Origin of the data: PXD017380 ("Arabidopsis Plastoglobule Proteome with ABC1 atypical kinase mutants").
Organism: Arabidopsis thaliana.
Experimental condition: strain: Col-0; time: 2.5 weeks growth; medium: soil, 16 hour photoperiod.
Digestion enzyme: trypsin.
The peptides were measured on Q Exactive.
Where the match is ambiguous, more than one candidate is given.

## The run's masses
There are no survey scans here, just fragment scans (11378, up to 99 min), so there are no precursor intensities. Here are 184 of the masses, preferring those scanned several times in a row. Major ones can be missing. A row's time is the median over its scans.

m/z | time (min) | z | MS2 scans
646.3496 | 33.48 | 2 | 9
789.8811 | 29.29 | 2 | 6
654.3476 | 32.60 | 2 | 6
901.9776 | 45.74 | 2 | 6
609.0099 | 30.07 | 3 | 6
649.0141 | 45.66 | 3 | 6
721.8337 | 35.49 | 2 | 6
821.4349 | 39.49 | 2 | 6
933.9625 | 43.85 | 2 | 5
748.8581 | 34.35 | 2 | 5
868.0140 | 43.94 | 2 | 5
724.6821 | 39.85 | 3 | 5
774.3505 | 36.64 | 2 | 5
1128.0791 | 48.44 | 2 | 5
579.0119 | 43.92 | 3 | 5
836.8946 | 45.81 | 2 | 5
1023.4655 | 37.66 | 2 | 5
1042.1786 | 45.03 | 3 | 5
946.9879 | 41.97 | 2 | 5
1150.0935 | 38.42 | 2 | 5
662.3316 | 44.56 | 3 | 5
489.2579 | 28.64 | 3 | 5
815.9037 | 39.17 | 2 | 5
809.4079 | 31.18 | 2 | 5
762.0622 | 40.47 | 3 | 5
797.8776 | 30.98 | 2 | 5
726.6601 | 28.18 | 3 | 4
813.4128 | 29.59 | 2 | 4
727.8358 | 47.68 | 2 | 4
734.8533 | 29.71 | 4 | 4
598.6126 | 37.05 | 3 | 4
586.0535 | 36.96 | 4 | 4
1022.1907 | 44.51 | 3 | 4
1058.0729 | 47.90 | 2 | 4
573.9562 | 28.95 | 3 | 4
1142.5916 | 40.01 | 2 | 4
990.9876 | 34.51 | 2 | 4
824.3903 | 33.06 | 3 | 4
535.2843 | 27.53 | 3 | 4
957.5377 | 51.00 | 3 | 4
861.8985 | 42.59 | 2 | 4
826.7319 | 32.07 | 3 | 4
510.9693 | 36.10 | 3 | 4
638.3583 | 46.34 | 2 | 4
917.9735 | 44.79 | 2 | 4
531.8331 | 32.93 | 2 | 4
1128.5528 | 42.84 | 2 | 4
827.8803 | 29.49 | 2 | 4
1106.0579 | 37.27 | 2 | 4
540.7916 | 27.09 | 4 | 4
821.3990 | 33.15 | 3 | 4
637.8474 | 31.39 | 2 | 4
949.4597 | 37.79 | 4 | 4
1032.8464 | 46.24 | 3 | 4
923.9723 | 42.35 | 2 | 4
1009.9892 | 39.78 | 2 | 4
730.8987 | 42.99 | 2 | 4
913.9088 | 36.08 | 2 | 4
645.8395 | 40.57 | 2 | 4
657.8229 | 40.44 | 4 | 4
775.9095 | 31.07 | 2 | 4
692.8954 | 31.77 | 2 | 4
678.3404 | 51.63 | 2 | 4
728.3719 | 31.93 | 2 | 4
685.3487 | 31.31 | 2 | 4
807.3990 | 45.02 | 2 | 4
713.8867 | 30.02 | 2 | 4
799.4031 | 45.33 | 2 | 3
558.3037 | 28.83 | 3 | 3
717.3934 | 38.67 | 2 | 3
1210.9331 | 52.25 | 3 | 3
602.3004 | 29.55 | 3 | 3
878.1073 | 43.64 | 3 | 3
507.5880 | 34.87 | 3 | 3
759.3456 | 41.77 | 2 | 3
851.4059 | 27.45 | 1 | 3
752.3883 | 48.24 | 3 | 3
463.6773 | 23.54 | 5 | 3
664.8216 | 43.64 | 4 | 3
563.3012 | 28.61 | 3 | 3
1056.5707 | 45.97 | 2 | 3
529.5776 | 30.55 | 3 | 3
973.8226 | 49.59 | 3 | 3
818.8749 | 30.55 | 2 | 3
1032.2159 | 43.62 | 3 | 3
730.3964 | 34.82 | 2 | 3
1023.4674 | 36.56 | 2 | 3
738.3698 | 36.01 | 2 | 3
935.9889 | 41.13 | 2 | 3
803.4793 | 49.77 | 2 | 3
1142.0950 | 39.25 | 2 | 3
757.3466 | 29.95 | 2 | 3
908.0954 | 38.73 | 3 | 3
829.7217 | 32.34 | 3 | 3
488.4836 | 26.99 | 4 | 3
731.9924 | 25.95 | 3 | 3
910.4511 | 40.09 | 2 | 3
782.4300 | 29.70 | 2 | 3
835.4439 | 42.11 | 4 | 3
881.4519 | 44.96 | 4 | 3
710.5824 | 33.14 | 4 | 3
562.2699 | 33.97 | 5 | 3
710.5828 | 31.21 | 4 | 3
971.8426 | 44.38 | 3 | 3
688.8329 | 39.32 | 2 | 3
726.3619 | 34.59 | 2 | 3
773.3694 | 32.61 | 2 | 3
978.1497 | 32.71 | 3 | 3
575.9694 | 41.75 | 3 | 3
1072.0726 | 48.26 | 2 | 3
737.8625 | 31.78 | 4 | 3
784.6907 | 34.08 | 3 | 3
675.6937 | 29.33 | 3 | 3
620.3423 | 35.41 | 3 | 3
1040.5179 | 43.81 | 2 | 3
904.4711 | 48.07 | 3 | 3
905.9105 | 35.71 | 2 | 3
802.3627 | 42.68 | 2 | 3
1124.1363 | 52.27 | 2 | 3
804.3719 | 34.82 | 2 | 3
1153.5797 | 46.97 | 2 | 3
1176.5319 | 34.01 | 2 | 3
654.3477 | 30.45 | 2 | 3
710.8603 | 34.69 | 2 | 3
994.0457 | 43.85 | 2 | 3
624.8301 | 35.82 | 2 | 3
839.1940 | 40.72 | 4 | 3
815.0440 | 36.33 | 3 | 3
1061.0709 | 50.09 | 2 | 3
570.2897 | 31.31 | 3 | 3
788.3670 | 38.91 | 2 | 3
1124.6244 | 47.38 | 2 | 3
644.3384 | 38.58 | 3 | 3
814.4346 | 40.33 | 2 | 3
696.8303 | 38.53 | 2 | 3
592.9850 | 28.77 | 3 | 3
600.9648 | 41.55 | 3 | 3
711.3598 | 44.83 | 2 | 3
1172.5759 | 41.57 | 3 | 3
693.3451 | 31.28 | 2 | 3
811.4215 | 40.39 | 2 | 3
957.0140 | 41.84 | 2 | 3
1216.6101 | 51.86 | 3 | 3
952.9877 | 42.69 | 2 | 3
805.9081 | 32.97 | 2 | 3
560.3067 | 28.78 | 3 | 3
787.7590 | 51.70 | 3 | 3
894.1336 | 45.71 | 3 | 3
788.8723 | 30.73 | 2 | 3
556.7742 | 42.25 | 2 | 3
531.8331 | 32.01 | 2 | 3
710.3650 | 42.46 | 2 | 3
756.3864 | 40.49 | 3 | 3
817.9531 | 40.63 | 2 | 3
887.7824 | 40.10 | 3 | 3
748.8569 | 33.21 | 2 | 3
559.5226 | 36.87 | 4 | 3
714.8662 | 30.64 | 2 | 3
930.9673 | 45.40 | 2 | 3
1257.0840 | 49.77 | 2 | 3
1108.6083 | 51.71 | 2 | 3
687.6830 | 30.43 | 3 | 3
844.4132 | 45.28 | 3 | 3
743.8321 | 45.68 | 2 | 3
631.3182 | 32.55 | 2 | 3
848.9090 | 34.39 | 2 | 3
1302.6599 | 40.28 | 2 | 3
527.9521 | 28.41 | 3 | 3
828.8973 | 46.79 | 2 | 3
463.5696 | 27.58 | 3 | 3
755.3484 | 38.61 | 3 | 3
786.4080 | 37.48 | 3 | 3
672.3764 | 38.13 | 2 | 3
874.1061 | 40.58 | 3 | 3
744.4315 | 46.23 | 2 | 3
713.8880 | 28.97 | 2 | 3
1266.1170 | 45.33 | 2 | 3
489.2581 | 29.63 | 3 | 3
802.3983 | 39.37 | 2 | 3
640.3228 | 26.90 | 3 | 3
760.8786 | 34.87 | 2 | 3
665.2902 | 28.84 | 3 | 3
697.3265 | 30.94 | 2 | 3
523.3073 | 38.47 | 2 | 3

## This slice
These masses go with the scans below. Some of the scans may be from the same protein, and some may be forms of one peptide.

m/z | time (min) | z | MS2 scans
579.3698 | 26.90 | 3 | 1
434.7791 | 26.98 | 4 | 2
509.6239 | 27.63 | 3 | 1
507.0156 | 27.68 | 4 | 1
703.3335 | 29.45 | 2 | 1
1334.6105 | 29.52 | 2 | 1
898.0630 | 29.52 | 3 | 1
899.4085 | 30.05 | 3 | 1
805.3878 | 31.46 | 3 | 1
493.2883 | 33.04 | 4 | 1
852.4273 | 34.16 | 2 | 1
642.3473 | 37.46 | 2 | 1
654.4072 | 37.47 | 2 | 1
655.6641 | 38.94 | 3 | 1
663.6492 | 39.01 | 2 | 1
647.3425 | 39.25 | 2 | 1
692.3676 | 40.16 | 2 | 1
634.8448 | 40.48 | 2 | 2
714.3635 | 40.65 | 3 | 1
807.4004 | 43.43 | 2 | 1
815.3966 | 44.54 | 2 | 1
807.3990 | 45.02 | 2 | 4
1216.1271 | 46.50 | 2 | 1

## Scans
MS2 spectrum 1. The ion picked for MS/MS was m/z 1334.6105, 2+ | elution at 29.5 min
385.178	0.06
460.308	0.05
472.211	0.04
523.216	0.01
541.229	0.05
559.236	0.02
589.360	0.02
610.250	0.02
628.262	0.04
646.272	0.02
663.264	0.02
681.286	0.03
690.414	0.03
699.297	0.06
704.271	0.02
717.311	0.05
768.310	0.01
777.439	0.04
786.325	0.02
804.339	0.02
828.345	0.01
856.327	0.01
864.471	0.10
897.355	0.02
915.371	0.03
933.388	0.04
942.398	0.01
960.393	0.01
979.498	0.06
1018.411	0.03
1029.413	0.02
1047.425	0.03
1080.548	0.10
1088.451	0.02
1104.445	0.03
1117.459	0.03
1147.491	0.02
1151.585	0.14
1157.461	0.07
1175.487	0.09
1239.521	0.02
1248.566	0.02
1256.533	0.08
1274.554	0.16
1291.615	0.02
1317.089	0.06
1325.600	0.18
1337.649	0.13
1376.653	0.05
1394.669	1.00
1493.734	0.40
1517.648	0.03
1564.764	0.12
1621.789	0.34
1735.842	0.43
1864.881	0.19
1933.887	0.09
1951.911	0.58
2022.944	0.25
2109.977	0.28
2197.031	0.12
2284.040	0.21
Marked peaks: 385.178 (b4); 460.308 (y4); 472.211 (b5); 541.229 (b6-H2O); 559.236 (b6); 589.360 (y5); 628.262 (b7-H2O); 646.272 (b7); 690.414 (y6); 699.297 (b8-H2O); 717.311 (b8); 777.439 (y7); 786.325 (b9-H2O); 804.339 (b9); 864.471 (y8); 915.371 (b10-H2O); 933.388 (b10); 979.498 (y9); 1029.413 (b11-H2O); 1047.425 (b11); 1080.548 (y10); 1104.445 (b12); 1147.491 (a13); 1151.585 (y11); 1157.461 (b13-H2O); 1175.487 (b13); 1256.533 (b14-H2O); 1274.554 (b14); 1325.600 (precursor-H2O++); 1337.649 (y13); 1376.653 (y14-H2O); 1394.669 (y14); 1493.734 (y15); 1517.648 (b17); 1564.764 (y16); 1621.789 (y17); 1735.842 (y18); 1864.881 (y19); 1933.887 (y20-H2O); 1951.911 (y20); 2022.944 (y21); 2109.977 (y22); 2197.031 (y23); 2284.040 (y24)
Possible sequences:
1. SPAESSSASENGAVGGEATDSSTETVIK, near certain
Protein: Light-harvesting complex-like protein 3 isotype 2, chloroplastic (LIL3.2, Q6NKS4)

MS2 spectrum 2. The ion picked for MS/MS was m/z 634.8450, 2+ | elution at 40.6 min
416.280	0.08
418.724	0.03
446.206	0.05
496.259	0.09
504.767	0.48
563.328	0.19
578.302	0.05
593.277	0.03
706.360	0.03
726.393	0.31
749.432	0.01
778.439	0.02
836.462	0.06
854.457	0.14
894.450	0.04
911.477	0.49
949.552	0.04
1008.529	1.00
Marked peaks: 446.206 (PGQY internal); 496.259 (y9-NH3++); 504.767 (y9++); 563.328 (y5); 578.302 (y10++); 593.277 (PGQYF internal); 706.360 (b6); 726.393 (y6); 854.457 (y7); 894.450 (y8-NH3); 911.477 (y8); 1008.529 (y9)
Possible sequences:
1. IFPGQYFLAGR, near certain
Protein: Peptidyl-prolyl cis-trans isomerase CYP28, chloroplastic (CYP28, O65220)

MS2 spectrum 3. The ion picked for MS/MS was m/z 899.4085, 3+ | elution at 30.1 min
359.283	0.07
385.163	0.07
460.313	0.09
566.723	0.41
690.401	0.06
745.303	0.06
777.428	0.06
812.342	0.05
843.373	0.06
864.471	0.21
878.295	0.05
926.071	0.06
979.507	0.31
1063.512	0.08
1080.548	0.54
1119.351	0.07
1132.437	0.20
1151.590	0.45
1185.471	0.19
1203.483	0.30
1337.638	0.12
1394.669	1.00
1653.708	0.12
Marked peaks: 460.313 (y4); 690.401 (y6); 745.303 (b8); 777.428 (y7); 864.471 (y8); 979.507 (y9); 1063.512 (y10-NH3); 1080.548 (y10); 1132.437 (b12); 1151.590 (y11); 1185.471 (b13-H2O); 1203.483 (b13); 1337.638 (y13); 1394.669 (y14)
Possible sequences:
1. SPAESSS[Formyl]ASENGAVGGEATDSSTETVIK, long shot
2. S[Formyl]PAESSSASENGAVGGEATDSSTETVIK, long shot
3. SPAES[Formyl]SSASENGAVGGEATDSSTETVIK, long shot
4. SPAESS[Formyl]SASENGAVGGEATDSSTETVIK, long shot
Protein: Light-harvesting complex-like protein 3 isotype 2, chloroplastic (LIL3.2, Q6NKS4), if the peptide is right

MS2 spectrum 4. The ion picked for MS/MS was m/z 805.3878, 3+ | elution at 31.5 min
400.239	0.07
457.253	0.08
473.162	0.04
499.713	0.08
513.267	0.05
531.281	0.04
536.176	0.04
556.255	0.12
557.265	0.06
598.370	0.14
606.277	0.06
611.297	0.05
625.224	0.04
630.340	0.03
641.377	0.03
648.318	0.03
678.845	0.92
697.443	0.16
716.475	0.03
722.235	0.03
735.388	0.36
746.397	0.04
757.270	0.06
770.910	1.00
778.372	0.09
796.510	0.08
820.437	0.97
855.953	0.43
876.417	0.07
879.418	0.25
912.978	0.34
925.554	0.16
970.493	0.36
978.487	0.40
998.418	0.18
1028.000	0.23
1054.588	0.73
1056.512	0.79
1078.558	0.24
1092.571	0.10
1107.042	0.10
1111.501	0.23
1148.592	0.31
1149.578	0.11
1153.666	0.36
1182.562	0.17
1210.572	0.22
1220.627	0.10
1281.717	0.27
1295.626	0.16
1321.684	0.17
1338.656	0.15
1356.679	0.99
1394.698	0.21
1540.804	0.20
Marked peaks: 678.845 (y13++); 735.388 (y14++); 746.397 (y6); 757.270 (b9-H2O); 770.910 (y15++); 820.437 (y16++); 855.953 (y17++); 912.978 (y18++); 970.493 (y19++); 1028.000 (y20++); 1056.512 (y21++); 1107.042 (y22++); 1338.656 (y13-H2O); 1356.679 (y13); 1540.804 (y15)
Possible sequences:
1. GGSTGDDNAVALPAGGRGDEEELVK, toss-up

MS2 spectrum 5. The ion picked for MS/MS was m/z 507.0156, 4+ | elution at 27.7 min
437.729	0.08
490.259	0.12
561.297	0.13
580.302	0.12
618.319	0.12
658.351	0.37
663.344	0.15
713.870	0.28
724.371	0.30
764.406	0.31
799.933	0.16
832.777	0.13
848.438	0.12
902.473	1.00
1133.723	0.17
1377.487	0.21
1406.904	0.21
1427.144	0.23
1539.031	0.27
Marked peaks: 490.259 (y4); 561.297 (y5); 658.351 (y6); 713.870 (y13++); 724.371 (b14-NH3++); 764.406 (y14++); 799.933 (y15++); 848.438 (y16++); 902.473 (y8)
Possible sequences:
1. LDTPATASTHKPFPAEVSR, very likely
Protein: Glutamyl-tRNA reductase-binding protein, chloroplastic (GLUTRBP, Q9LU39)

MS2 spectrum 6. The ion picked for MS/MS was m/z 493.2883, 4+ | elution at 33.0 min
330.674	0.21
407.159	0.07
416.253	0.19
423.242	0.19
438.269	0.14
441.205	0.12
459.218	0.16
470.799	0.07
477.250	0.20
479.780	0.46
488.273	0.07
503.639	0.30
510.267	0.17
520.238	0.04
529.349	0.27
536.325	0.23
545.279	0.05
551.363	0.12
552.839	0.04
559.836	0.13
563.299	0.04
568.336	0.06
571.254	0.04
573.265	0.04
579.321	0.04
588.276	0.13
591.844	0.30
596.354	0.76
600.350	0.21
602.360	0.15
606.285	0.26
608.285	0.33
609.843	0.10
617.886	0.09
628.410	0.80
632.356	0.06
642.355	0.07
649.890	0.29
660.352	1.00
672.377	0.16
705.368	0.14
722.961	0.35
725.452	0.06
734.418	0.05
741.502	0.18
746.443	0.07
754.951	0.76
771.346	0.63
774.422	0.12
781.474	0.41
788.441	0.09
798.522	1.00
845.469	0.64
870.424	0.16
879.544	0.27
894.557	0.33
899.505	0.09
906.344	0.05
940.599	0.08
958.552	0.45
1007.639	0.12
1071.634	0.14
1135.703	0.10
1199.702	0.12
Marked peaks: 330.674 (y5++); 423.242 (y7++); 438.269 (PLVQ internal); 479.780 (y8++); 503.639 (y13+++); 536.325 (y9++); 563.299 (y4); 591.844 (b11++); 596.354 (y5-CH4SO); 600.350 (y10++); 617.886 (y11-CH4SO++); 649.890 (y11++); 660.352 (y5); 672.377 (b6); 722.961 (y13-CH4SO++); 746.443 (y13-NH3++); 754.951 (y13++); 781.474 (y7-CH4SO); 788.441 (y6); 845.469 (y7); 894.557 (y8-CH4SO); 899.505 (b8); 958.552 (y8); 1007.639 (y9-CH4SO); 1071.634 (y9); 1135.703 (y10-CH4SO); 1199.702 (y10)
Possible sequences:
1. FEGKPLVQILGKPM[Oxidation]IQR, near certain
Protein: 3-deoxy-manno-octulosonate cytidylyltransferase, mitochondrial (KDSB, Q9C920)

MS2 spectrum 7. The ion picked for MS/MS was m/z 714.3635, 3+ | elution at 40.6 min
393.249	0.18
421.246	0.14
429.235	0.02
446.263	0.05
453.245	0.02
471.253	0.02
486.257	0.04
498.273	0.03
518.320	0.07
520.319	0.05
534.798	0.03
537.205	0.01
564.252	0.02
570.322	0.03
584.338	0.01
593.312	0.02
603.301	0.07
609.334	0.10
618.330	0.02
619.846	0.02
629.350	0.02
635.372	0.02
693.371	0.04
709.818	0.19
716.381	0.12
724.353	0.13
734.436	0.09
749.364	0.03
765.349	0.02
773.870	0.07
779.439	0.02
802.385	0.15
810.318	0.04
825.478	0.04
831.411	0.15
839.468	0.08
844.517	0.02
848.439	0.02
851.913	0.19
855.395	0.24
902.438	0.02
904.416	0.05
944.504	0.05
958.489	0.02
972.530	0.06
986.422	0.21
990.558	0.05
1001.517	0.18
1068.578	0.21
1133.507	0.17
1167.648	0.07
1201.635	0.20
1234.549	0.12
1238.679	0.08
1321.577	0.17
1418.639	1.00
Marked peaks: 421.246 (b4-H2O); 429.235 (y4-NH3); 446.263 (y4); 520.319 (b5-H2O); 564.252 (PSTFM internal); 609.334 (y5); 709.818 (y12++); 724.353 (y6); 765.349 (y13-NH3++); 773.870 (y13++); 802.385 (y14++); 851.913 (y15++); 855.395 (y7); 986.422 (y8); 990.558 (b10-H2O); 1133.507 (y9); 1234.549 (y10); 1321.577 (y11); 1418.639 (y12)
Possible sequences:
1. EPLVVGKPSTFMMDYLADK, near certain
Protein: Phosphoglycolate phosphatase 1B, chloroplastic (PGLP1B, P0DKC4) (or a close relative)

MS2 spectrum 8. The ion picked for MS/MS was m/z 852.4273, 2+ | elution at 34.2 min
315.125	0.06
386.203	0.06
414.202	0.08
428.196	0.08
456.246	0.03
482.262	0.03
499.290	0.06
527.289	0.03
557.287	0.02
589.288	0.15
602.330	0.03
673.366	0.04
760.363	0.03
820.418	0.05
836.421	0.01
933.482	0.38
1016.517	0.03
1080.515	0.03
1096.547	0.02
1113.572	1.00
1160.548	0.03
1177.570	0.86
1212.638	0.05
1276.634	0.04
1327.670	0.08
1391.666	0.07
Marked peaks: 499.290 (a6); 527.289 (b6); 557.287 (y10-CH4SO++); 589.288 (y10++); 602.330 (y5); 673.366 (y6); 760.363 (y14++); 836.421 (y7); 933.482 (y8); 1016.517 (y9-CH4SO); 1080.515 (y9); 1113.572 (y10-CH4SO); 1160.548 (y10-NH3); 1177.570 (y10); 1212.638 (y11-CH4SO); 1276.634 (y11); 1327.670 (y12-CH4SO); 1391.666 (y12)
Possible sequences:
1. IAGADVPM[Oxidation]PYAANLER, near certain
Protein: Pyruvate dehydrogenase E1 component subunit beta-1, mitochondrial (PDH2, Q38799)

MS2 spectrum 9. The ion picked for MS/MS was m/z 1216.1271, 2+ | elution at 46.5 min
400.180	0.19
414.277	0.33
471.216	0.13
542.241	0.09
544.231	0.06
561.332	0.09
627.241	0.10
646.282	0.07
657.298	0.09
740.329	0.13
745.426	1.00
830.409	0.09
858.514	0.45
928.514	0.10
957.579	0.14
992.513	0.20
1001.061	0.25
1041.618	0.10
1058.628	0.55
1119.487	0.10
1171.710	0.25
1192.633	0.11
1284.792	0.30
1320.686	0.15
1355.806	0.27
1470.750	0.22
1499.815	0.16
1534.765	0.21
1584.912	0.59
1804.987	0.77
Marked peaks: 414.277 (y4); 561.332 (y5); 646.282 (PVGYND internal); 745.426 (y7); 858.514 (y8); 957.579 (y9); 1001.061 (y19++); 1041.618 (y10-NH3); 1058.628 (y10); 1171.710 (y11); 1284.792 (y12); 1584.912 (y15); 1804.987 (y17)
Possible sequences:
1. EDGEPVGYNDALITVLPSFPGIK, near certain
Protein: Is a member of the PF|00364 Biotin-requiring enzymes family (BLP1, Q8VZ68)

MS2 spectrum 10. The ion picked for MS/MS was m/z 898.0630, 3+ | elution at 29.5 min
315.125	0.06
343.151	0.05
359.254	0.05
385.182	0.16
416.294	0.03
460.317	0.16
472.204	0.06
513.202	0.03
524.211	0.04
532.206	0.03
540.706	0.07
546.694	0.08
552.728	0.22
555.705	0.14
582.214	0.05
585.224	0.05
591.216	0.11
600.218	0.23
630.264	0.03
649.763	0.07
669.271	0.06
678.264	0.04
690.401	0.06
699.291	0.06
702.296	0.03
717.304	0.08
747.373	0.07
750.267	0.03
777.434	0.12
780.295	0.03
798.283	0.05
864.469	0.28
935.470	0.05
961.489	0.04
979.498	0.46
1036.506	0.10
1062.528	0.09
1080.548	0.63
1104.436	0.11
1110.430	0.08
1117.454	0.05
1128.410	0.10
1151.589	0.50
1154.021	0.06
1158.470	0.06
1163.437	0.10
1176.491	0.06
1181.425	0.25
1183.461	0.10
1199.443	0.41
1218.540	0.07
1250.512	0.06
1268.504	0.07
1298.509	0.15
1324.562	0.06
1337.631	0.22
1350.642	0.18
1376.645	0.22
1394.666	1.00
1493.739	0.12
Marked peaks: 460.317 (y4); 472.204 (b5); 690.401 (y6); 699.291 (b8-H2O); 717.304 (b8); 747.373 (y15++); 777.434 (y7); 864.469 (y8); 961.489 (y9-H2O); 979.498 (y9); 1062.528 (y10-H2O); 1080.548 (y10); 1128.410 (b12); 1151.589 (y11); 1181.425 (b13-H2O); 1199.443 (b13); 1298.509 (b14); 1337.631 (y13); 1376.645 (y14-H2O); 1394.666 (y14); 1493.739 (y15)
Possible sequences:
1. SPAESSSASENGAVGGEATDSSTETVIK with an aluminium ion in place of three protons (+23.958 Da) (unlocalised), toss-up
Protein: Light-harvesting complex-like protein 3 isotype 2, chloroplastic (LIL3.2, Q6NKS4), if the peptide is right

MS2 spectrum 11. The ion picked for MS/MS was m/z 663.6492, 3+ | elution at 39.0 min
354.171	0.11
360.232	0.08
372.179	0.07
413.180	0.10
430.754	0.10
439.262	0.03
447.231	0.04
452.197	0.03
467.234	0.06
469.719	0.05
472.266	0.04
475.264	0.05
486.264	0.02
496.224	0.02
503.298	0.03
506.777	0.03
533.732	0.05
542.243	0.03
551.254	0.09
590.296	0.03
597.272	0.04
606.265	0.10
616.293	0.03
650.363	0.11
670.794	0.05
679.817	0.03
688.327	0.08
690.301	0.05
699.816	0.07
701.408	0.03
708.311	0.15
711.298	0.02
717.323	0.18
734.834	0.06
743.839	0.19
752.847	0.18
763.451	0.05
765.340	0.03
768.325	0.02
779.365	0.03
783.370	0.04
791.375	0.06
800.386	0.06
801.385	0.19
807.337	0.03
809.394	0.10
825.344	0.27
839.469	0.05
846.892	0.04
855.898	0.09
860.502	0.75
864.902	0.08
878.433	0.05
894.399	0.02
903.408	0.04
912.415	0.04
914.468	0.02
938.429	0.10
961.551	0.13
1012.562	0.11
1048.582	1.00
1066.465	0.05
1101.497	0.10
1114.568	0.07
Marked peaks: 354.171 (b3-H2O); 360.232 (y3); 372.179 (b3); 413.180 (y8++); 469.719 (y9++); 475.264 (y4); 496.224 (GFQY internal); 542.243 (y10-H2O++); 551.254 (y10++); 606.265 (y11-H2O++); 679.817 (y12-H2O++); 708.311 (y13-H2O++); 711.298 (y6); 717.323 (y13++); 743.839 (y14-H2O++); 752.847 (y14++); 768.325 (y7); 800.386 (y15-H2O++); 807.337 (y8-H2O); 809.394 (y15++); 825.344 (y8); 864.902 (y16-H2O++); 938.429 (y9); 1101.497 (y10)
Possible sequences:
1. ELELAGFQYLGGPDDGKR with an aluminium ion in place of three protons (+23.958 Da) (unlocalised), very likely
Protein: Phosphoglycolate phosphatase 1B, chloroplastic (PGLP1B, P0DKC4) (or a close relative)

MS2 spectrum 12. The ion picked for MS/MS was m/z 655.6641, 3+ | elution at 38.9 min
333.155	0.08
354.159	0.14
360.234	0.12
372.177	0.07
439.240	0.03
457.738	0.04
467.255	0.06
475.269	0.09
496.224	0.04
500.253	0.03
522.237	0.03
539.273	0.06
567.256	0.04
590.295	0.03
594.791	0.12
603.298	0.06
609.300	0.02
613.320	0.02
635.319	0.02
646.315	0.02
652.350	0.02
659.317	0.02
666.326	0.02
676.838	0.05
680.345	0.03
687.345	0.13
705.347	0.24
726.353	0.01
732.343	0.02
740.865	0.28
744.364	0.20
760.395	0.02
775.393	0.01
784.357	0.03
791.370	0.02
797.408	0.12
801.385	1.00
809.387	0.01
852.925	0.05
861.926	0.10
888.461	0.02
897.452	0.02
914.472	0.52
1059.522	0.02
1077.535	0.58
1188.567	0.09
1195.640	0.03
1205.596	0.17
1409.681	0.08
Against scan 11, the neutral mass is about 23.96 Da lighter. The peaks in common include scan 11's b3, y3 and y4. Shifted by that mass, divided by the ion's charge: that scan's y6 to 687.345, y7 to 744.364, y8 to 801.385, y9 to 914.472, y9++ to 457.738.
Marked peaks: 333.155 (GFQ internal); 360.234 (y3); 372.177 (b3); 457.738 (y9++); 467.255 (b4-H2O); 475.269 (y4); 496.224 (GFQY internal); 539.273 (y10++); 590.295 (y5); 594.791 (y11-NH3++); 603.298 (y11++); 613.320 (b6); 676.838 (y12++); 687.345 (y6); 705.347 (y13++); 726.353 (y7-H2O); 732.343 (y14-NH3++); 740.865 (y14++); 744.364 (y7); 760.395 (b7); 784.357 (y8-NH3); 797.408 (y15++); 801.385 (y8); 852.925 (y16-H2O++); 861.926 (y16++); 888.461 (b8); 897.452 (y9-NH3); 914.472 (y9); 1059.522 (y10-H2O); 1077.535 (y10); 1188.567 (y11-NH3); 1205.596 (y11); 1409.681 (y13)
Possible sequences:
1. ELELAGFQYLGGPDDGKR, near certain
Protein: Phosphoglycolate phosphatase 1B, chloroplastic (PGLP1B, P0DKC4) (or a close relative)

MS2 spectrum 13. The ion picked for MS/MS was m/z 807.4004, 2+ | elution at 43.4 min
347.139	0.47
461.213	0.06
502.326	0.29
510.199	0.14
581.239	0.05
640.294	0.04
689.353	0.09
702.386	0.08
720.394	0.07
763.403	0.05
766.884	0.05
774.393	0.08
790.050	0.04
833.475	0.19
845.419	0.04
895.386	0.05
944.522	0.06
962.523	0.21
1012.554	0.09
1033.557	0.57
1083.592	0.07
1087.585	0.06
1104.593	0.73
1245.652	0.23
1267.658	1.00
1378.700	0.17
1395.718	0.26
Marked peaks: 510.199 (b4); 581.239 (b5); 1033.557 (y9); 1087.585 (y10-NH3); 1104.593 (y10)
Possible sequences:
1. M[Oxidation]TNFASKNKAAQMR, toss-up
Protein: Protein transport Sec1a (SEC1A, Q9C5P7), if the peptide is right

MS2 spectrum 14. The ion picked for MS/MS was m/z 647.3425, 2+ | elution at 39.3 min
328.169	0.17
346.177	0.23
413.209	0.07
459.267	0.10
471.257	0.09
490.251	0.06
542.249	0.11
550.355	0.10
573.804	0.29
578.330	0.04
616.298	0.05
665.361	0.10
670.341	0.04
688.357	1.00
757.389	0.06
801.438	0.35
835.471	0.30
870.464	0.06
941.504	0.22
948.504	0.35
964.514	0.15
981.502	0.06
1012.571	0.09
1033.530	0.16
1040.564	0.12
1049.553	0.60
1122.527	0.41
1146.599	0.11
Marked peaks: 328.169 (b3-H2O); 346.177 (b3); 490.251 (y4); 542.249 (PTDVE internal); 573.804 (y10++); 670.341 (y6-H2O); 688.357 (y6); 801.438 (y7); 948.504 (y8); 1049.553 (y9); 1146.599 (y10)
Possible sequences:
1. FPTFLPTDVEK, near certain
Protein: F16A14.4 (Q9LMH4)

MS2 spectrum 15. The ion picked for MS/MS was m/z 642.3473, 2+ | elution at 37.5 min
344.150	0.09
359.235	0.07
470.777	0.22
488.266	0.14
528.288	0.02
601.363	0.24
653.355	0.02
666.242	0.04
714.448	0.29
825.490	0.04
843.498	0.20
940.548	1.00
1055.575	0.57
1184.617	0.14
Marked peaks: 344.150 (b3); 359.235 (y3); 470.777 (y8++); 528.288 (y9++); 601.363 (y5); 653.355 (PELLEA internal); 714.448 (y6); 825.490 (y7-H2O); 843.498 (y7); 940.548 (y8); 1055.575 (y9); 1184.617 (y10)
Possible sequences:
1. VEDPELLEAIR, near certain
Protein: ACT domain-containing protein ACR11 (ACR11, Q9FZ47)

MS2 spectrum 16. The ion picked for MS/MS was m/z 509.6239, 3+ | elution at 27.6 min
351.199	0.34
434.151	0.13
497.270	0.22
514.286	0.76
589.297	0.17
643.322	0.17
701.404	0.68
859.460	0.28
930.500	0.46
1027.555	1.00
Marked peaks: 351.199 (y6++); 514.286 (y10++); 701.404 (y6); 859.460 (y8); 930.500 (y9); 1027.555 (y10)
Possible sequences:
1. IATTLPASAPDSVKR, very likely
Protein: T3F20.1 protein (T3F20.1, Q9LPI3)

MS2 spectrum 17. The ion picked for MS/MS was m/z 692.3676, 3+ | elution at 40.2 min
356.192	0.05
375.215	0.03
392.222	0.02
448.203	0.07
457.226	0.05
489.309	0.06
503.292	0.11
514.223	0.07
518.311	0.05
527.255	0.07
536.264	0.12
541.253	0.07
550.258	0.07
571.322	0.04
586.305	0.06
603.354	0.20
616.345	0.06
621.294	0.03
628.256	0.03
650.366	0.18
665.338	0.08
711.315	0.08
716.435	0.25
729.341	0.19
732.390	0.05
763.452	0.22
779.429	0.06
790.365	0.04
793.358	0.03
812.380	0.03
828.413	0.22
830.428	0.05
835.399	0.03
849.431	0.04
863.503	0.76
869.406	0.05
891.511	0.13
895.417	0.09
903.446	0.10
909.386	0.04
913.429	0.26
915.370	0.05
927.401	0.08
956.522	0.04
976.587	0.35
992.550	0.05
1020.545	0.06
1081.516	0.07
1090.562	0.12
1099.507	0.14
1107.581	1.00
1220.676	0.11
Marked peaks: 356.192 (LNQ internal); 457.226 (b8++); 489.309 (y4); 518.311 (b5); 541.253 (b9-H2O++); 550.258 (b9++); 603.354 (y5); 628.256 (PHVM[Oxidation]M[Oxidation] internal); 665.338 (b6); 716.435 (y6); 812.380 (b7); 849.431 (b8-CH4SO); 863.503 (y7); 895.417 (b8-H2O); 913.429 (b8); 976.587 (y8); 1081.516 (b9-H2O); 1099.507 (b9)
Possible sequences:
1. IAPHVM[Oxidation]M[Oxidation]TWIFLNQITK, near certain
Protein: Mitochondrial dicarboxylate/tricarboxylate transporter DTC (DTC, Q9C5M0)

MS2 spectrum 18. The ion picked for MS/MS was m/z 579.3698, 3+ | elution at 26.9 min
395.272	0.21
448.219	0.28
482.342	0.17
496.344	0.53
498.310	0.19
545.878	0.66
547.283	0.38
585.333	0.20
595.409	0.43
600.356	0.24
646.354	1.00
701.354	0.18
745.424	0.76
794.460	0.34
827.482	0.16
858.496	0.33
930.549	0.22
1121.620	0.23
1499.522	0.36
Marked peaks: 395.272 (b7-H2O++); 448.219 (y4); 496.344 (b9++); 545.878 (b10++); 547.283 (y5); 595.409 (b11++); 646.354 (y6); 745.424 (y7); 858.496 (y8)
Possible sequences:
1. VRPVKKVALVVVTGDR, very likely
Protein: ATP synthase gamma chain 1, chloroplastic (ATPC1, Q01908)

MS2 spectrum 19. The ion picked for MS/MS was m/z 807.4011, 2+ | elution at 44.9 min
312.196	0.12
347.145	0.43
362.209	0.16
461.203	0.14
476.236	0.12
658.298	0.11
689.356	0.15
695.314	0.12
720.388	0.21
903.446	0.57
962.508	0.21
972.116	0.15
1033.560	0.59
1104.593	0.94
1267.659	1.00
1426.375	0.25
Marked peaks: 1033.560 (y9); 1104.593 (y10)
Possible sequences:
1. M[Oxidation]TNFASKNKAAQMR, toss-up
2. MTNFASKNKAAQM[Oxidation]R, long shot
Protein: Protein transport Sec1a (SEC1A, Q9C5P7), if the peptide is right

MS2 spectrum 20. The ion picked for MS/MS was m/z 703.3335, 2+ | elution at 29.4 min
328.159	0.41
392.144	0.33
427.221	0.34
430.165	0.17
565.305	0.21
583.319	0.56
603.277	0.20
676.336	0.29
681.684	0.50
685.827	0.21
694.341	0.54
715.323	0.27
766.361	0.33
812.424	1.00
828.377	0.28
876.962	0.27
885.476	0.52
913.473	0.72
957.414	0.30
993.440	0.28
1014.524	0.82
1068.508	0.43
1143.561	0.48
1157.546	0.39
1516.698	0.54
Marked peaks: 328.159 (y3); 392.144 (b3); 565.305 (y6-H2O); 583.319 (y6); 812.424 (y8); 913.473 (y9); 1014.524 (y10); 1143.561 (y11)
Possible sequences:
1. FDETTTQGVVHTA, near certain
Protein: Polyprotein of EF-Ts, chloroplastic (PETs, Q9SZD6)

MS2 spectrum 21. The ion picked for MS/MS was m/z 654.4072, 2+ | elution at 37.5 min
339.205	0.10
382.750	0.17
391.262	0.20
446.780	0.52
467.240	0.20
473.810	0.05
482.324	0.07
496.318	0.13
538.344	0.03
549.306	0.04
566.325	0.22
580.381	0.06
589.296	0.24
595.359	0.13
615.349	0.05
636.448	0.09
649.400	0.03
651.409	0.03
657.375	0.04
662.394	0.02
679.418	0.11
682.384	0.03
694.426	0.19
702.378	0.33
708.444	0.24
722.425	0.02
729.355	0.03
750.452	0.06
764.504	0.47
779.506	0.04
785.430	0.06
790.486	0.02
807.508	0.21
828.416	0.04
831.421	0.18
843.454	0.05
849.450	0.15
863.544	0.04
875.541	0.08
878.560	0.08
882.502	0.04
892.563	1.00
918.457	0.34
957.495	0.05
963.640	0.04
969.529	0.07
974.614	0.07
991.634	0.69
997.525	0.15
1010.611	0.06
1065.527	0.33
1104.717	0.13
Marked peaks: 339.205 (PLQ internal); 382.750 (b7++); 446.780 (b8++); 496.318 (b9++); 636.448 (b6); 679.418 (PLQQVL internal); 764.504 (b7); 875.541 (b8-NH3); 882.502 (y8); 892.563 (b8); 963.640 (a9); 974.614 (b9-NH3); 991.634 (b9); 1010.611 (y9); 1104.717 (b10)
Possible sequences:
1. ALIKPLQQVLAN, near certain
Protein: ACT domain-containing protein ACR11 (ACR11, Q9FZ47)

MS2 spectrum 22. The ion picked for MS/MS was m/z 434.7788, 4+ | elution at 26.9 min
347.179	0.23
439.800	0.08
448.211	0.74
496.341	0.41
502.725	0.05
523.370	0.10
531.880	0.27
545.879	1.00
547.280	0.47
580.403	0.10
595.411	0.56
Same neutral mass as scan 18, in a different charge state and at about the same time. The peaks in common include that scan's b9++, b10++, b11++, y4 and y5.
Marked peaks: 439.800 (b8++); 448.211 (y4); 496.341 (b9++); 545.879 (b10++); 547.280 (y5); 580.403 (b5); 595.411 (b11++)
Possible sequences:
1. VRPVKKVALVVVTGDR, very likely
Protein: ATP synthase gamma chain 1, chloroplastic (ATPC1, Q01908)

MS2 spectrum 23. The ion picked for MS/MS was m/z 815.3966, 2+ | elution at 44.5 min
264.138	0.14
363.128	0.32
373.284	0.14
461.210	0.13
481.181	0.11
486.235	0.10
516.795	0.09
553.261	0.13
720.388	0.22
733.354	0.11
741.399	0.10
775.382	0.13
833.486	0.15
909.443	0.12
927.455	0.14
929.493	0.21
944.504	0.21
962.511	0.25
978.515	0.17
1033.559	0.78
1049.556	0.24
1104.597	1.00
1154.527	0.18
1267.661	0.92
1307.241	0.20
Marked peaks: 363.128 (b3); 720.388 (y6); 733.354 (y13-NH3++); 962.511 (y8); 1049.556 (y9); 1267.661 (y11)
Possible sequences:
1. M[Oxidation]TNFASKNKAAQM[Oxidation]R, very likely
Protein: Protein transport Sec1a (SEC1A, Q9C5P7)

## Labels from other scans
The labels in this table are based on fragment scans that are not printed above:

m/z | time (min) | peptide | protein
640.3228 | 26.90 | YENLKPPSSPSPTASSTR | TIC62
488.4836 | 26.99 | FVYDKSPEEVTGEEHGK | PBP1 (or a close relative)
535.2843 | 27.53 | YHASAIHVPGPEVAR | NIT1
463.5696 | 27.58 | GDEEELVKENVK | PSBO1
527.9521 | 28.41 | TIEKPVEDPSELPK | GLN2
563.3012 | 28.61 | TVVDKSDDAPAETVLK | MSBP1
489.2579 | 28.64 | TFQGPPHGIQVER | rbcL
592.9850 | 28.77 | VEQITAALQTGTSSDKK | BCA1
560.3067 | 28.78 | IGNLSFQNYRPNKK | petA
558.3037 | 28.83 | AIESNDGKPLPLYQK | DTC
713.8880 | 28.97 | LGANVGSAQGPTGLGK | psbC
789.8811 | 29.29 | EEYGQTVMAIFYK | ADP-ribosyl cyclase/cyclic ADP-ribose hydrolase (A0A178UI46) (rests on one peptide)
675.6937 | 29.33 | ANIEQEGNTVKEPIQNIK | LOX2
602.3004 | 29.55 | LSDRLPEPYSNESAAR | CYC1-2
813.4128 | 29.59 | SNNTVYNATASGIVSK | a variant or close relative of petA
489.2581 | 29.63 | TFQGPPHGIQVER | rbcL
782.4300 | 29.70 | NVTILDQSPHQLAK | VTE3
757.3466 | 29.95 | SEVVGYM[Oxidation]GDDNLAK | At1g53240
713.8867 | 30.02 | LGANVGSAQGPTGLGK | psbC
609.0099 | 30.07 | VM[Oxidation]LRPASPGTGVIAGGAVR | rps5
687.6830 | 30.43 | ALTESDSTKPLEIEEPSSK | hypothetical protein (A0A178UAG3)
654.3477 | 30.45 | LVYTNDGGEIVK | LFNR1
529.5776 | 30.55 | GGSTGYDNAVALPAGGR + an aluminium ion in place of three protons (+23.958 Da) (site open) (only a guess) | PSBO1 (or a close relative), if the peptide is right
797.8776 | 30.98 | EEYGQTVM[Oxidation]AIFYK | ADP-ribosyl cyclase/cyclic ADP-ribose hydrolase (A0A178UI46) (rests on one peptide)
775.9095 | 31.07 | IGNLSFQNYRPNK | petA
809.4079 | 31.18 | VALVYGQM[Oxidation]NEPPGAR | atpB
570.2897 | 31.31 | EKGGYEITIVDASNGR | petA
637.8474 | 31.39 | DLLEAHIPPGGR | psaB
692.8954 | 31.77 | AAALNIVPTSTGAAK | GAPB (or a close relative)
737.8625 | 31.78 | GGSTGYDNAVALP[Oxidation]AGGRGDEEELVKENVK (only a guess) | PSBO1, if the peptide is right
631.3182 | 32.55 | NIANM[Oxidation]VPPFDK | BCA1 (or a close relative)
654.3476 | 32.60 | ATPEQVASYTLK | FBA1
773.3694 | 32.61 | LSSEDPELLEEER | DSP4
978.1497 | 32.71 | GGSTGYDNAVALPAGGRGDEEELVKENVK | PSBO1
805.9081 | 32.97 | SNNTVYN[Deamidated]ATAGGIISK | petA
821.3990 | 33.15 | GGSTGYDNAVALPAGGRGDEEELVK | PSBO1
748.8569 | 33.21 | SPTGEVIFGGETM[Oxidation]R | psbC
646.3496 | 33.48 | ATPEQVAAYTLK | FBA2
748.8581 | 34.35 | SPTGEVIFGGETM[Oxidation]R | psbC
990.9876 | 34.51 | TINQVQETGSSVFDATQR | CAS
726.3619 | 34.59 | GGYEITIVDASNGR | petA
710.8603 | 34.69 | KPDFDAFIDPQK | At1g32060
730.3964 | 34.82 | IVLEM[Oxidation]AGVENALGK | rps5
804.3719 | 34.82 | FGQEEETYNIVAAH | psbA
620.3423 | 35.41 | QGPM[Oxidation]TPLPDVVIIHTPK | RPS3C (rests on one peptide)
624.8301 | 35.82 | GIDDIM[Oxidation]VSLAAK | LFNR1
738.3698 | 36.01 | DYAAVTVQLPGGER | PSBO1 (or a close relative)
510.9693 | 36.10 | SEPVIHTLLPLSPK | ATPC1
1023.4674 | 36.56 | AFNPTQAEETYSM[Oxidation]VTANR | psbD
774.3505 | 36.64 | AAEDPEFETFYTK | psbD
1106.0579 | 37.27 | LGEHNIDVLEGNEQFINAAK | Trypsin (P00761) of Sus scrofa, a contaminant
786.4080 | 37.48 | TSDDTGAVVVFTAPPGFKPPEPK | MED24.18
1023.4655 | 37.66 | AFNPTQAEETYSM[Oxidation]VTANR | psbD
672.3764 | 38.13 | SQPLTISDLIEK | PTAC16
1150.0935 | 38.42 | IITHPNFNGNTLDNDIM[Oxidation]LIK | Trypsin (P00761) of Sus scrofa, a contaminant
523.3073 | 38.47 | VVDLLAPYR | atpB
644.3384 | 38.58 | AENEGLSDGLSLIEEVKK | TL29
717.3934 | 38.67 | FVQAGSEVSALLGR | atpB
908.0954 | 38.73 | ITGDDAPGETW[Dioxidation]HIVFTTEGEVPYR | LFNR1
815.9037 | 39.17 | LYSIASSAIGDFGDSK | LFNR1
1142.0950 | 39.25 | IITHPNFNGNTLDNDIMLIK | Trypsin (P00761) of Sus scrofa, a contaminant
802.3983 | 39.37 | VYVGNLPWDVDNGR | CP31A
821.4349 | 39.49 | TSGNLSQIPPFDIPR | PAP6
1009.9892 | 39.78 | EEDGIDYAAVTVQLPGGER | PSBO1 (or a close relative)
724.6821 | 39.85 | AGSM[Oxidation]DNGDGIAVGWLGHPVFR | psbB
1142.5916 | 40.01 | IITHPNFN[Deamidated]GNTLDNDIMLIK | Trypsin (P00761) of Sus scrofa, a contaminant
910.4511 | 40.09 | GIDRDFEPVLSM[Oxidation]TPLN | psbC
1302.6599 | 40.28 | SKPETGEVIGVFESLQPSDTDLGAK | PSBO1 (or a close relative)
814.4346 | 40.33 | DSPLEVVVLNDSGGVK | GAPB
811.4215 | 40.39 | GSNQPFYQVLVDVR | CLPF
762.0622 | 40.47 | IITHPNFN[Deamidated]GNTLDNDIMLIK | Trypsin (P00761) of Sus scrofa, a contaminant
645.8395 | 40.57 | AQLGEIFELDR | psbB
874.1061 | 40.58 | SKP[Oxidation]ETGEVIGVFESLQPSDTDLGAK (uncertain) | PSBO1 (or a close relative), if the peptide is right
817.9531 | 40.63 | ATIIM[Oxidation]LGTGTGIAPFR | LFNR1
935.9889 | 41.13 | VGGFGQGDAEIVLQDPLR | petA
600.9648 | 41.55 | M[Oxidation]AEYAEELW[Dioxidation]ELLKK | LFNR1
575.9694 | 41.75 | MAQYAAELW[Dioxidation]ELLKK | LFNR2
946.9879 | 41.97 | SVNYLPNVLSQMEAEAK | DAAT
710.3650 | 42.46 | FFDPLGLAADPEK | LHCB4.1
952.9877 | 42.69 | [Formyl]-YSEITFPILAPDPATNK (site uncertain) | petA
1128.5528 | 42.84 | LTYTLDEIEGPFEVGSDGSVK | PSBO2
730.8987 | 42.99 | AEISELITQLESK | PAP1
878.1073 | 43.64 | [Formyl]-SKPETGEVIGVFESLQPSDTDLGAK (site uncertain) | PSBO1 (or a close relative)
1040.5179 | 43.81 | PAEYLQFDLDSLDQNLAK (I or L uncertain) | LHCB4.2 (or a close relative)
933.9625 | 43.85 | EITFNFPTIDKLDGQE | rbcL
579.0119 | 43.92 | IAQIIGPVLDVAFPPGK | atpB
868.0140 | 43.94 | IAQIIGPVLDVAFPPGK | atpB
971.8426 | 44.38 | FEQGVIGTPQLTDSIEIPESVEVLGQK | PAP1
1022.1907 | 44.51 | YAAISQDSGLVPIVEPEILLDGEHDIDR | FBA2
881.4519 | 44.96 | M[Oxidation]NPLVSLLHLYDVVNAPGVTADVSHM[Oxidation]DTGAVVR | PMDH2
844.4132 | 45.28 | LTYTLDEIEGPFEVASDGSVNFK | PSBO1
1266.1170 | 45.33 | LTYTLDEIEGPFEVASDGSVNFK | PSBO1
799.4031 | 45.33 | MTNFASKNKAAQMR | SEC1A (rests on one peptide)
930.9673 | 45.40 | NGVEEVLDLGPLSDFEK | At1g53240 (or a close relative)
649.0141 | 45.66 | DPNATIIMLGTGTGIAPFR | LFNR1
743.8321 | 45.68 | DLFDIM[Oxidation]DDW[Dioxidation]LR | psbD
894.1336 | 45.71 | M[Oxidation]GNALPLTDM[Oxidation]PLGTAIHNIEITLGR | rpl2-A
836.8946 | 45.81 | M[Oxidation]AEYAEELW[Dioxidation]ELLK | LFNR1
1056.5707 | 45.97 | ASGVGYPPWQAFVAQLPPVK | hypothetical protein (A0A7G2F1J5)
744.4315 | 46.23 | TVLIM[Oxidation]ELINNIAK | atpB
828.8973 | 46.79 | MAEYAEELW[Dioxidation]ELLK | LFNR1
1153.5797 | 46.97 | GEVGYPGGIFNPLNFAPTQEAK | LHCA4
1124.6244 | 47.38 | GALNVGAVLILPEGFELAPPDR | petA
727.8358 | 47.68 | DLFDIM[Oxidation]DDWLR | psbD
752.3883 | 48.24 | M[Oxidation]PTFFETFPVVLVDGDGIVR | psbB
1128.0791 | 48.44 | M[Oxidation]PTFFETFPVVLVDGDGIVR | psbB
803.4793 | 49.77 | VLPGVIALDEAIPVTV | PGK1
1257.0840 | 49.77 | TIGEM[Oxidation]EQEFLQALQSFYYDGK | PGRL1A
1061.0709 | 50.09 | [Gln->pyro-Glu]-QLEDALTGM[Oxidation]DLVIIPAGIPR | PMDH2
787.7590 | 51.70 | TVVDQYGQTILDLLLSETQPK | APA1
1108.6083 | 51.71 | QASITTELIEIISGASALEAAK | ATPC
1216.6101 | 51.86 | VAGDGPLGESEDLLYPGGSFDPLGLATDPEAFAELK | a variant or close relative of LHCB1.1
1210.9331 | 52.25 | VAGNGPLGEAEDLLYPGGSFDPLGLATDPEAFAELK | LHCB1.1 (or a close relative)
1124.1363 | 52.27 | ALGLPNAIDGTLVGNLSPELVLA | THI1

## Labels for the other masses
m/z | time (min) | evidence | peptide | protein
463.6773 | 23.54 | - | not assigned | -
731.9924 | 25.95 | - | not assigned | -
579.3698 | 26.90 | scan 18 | VRPVKKVALVVVTGDR | ATPC1
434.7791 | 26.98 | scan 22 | VRPVKKVALVVVTGDR | ATPC1
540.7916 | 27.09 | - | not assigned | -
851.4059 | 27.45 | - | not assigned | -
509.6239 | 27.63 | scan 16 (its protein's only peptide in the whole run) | IATTLPASAPDSVKR | T3F20.1 (rests on one peptide)
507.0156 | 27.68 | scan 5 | LDTPATASTHKPFPAEVSR | GLUTRBP
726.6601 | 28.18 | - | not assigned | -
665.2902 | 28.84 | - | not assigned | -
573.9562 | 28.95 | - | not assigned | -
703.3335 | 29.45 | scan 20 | FDETTTQGVVHTA | PETs
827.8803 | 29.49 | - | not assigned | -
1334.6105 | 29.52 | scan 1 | SPAESSSASENGAVGGEATDSSTETVIK | LIL3.2
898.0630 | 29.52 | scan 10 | SPAESSSASENGAVGGEATDSSTETVIK and an aluminium ion in place of three protons (+23.958 Da), position not fixed by the fragments (only a guess) | LIL3.2, if the peptide is right
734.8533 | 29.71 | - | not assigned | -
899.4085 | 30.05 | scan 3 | SPAESSS[Formyl]ASENGAVGGEATDSSTETVIK (only a guess) | LIL3.2, if the peptide is right
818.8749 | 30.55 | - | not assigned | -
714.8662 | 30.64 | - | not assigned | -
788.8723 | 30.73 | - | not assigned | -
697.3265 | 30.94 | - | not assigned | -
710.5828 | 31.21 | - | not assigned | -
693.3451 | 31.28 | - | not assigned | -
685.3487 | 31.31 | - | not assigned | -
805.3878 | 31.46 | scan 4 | GGSTGDDNAVALPAGGRGDEEELVK (only a guess) | -
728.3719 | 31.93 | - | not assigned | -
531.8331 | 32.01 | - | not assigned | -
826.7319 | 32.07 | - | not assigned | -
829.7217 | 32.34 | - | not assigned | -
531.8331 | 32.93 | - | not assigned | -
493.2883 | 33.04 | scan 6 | FEGKPLVQILGKPM[Oxidation]IQR | KDSB
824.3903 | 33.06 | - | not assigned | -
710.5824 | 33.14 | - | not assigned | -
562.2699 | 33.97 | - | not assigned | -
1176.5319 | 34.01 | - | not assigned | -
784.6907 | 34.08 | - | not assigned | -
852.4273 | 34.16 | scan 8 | IAGADVPM[Oxidation]PYAANLER | PDH2
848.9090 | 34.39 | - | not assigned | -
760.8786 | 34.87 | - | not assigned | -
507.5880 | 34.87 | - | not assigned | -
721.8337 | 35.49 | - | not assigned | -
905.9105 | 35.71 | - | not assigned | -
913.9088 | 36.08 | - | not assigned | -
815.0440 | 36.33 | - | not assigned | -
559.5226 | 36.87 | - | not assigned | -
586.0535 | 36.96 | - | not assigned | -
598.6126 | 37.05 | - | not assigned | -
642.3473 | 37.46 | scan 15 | VEDPELLEAIR | ACR11
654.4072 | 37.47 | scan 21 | ALIKPLQQVLAN | ACR11
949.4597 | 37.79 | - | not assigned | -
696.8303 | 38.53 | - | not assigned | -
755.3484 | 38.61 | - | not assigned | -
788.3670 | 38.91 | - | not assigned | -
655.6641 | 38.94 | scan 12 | ELELAGFQYLGGPDDGKR | PGLP1B (or a close relative)
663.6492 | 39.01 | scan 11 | ELELAGFQYLGGPDDGKR with an aluminium ion in place of three protons (+23.958 Da); the site is not settled | PGLP1B (or a close relative)
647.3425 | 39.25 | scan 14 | FPTFLPTDVEK | F16A14.4 (Q9LMH4)
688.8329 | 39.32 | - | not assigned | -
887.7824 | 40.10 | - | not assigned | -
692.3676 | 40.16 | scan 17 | IAPHVM[Oxidation]M[Oxidation]TWIFLNQITK | DTC
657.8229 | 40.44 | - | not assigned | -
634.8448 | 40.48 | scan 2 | IFPGQYFLAGR | CYP28
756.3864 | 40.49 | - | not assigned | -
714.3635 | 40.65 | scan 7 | EPLVVGKPSTFMMDYLADK | PGLP1B (or a close relative)
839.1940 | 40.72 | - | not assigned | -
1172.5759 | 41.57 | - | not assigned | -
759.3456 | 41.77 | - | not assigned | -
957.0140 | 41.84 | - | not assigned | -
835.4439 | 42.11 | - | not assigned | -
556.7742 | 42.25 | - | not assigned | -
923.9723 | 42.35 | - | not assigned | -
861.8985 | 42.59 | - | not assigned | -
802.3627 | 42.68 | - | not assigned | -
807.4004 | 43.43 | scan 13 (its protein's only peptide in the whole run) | M[Oxidation]TNFASKNKAAQMR (uncertain) | SEC1A, if the peptide is right (rests on one peptide)
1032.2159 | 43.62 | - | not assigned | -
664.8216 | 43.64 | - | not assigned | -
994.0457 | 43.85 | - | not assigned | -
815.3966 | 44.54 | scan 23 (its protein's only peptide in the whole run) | M[Oxidation]TNFASKNKAAQM[Oxidation]R | SEC1A (rests on one peptide)
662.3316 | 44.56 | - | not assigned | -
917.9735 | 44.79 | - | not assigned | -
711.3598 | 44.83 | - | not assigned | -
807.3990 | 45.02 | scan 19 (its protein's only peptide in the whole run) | M[Oxidation]TNFASKNKAAQMR (only a guess) | SEC1A, if the peptide is right (rests on one peptide)
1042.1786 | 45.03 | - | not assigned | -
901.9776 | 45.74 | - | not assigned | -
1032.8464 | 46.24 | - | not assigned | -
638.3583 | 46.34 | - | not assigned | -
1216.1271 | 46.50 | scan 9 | EDGEPVGYNDALITVLPSFPGIK | BLP1
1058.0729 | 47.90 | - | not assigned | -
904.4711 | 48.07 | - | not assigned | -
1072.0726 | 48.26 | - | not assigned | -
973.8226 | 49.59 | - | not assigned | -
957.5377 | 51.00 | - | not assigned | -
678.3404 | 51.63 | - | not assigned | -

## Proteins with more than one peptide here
- Scans 7, 11 and 12: 2 peptides of Phosphoglycolate phosphatase 1B, chloroplastic (PGLP1B, P0DKC4). These scans cover residues 177-194 and 275-293 of its 362 residues. Each could also come from a close relative.
- Scans 15 and 21: 2 peptides of ACT domain-containing protein ACR11 (ACR11, Q9FZ47). These scans cover residues 151-161 and 263-274 of its 290 residues.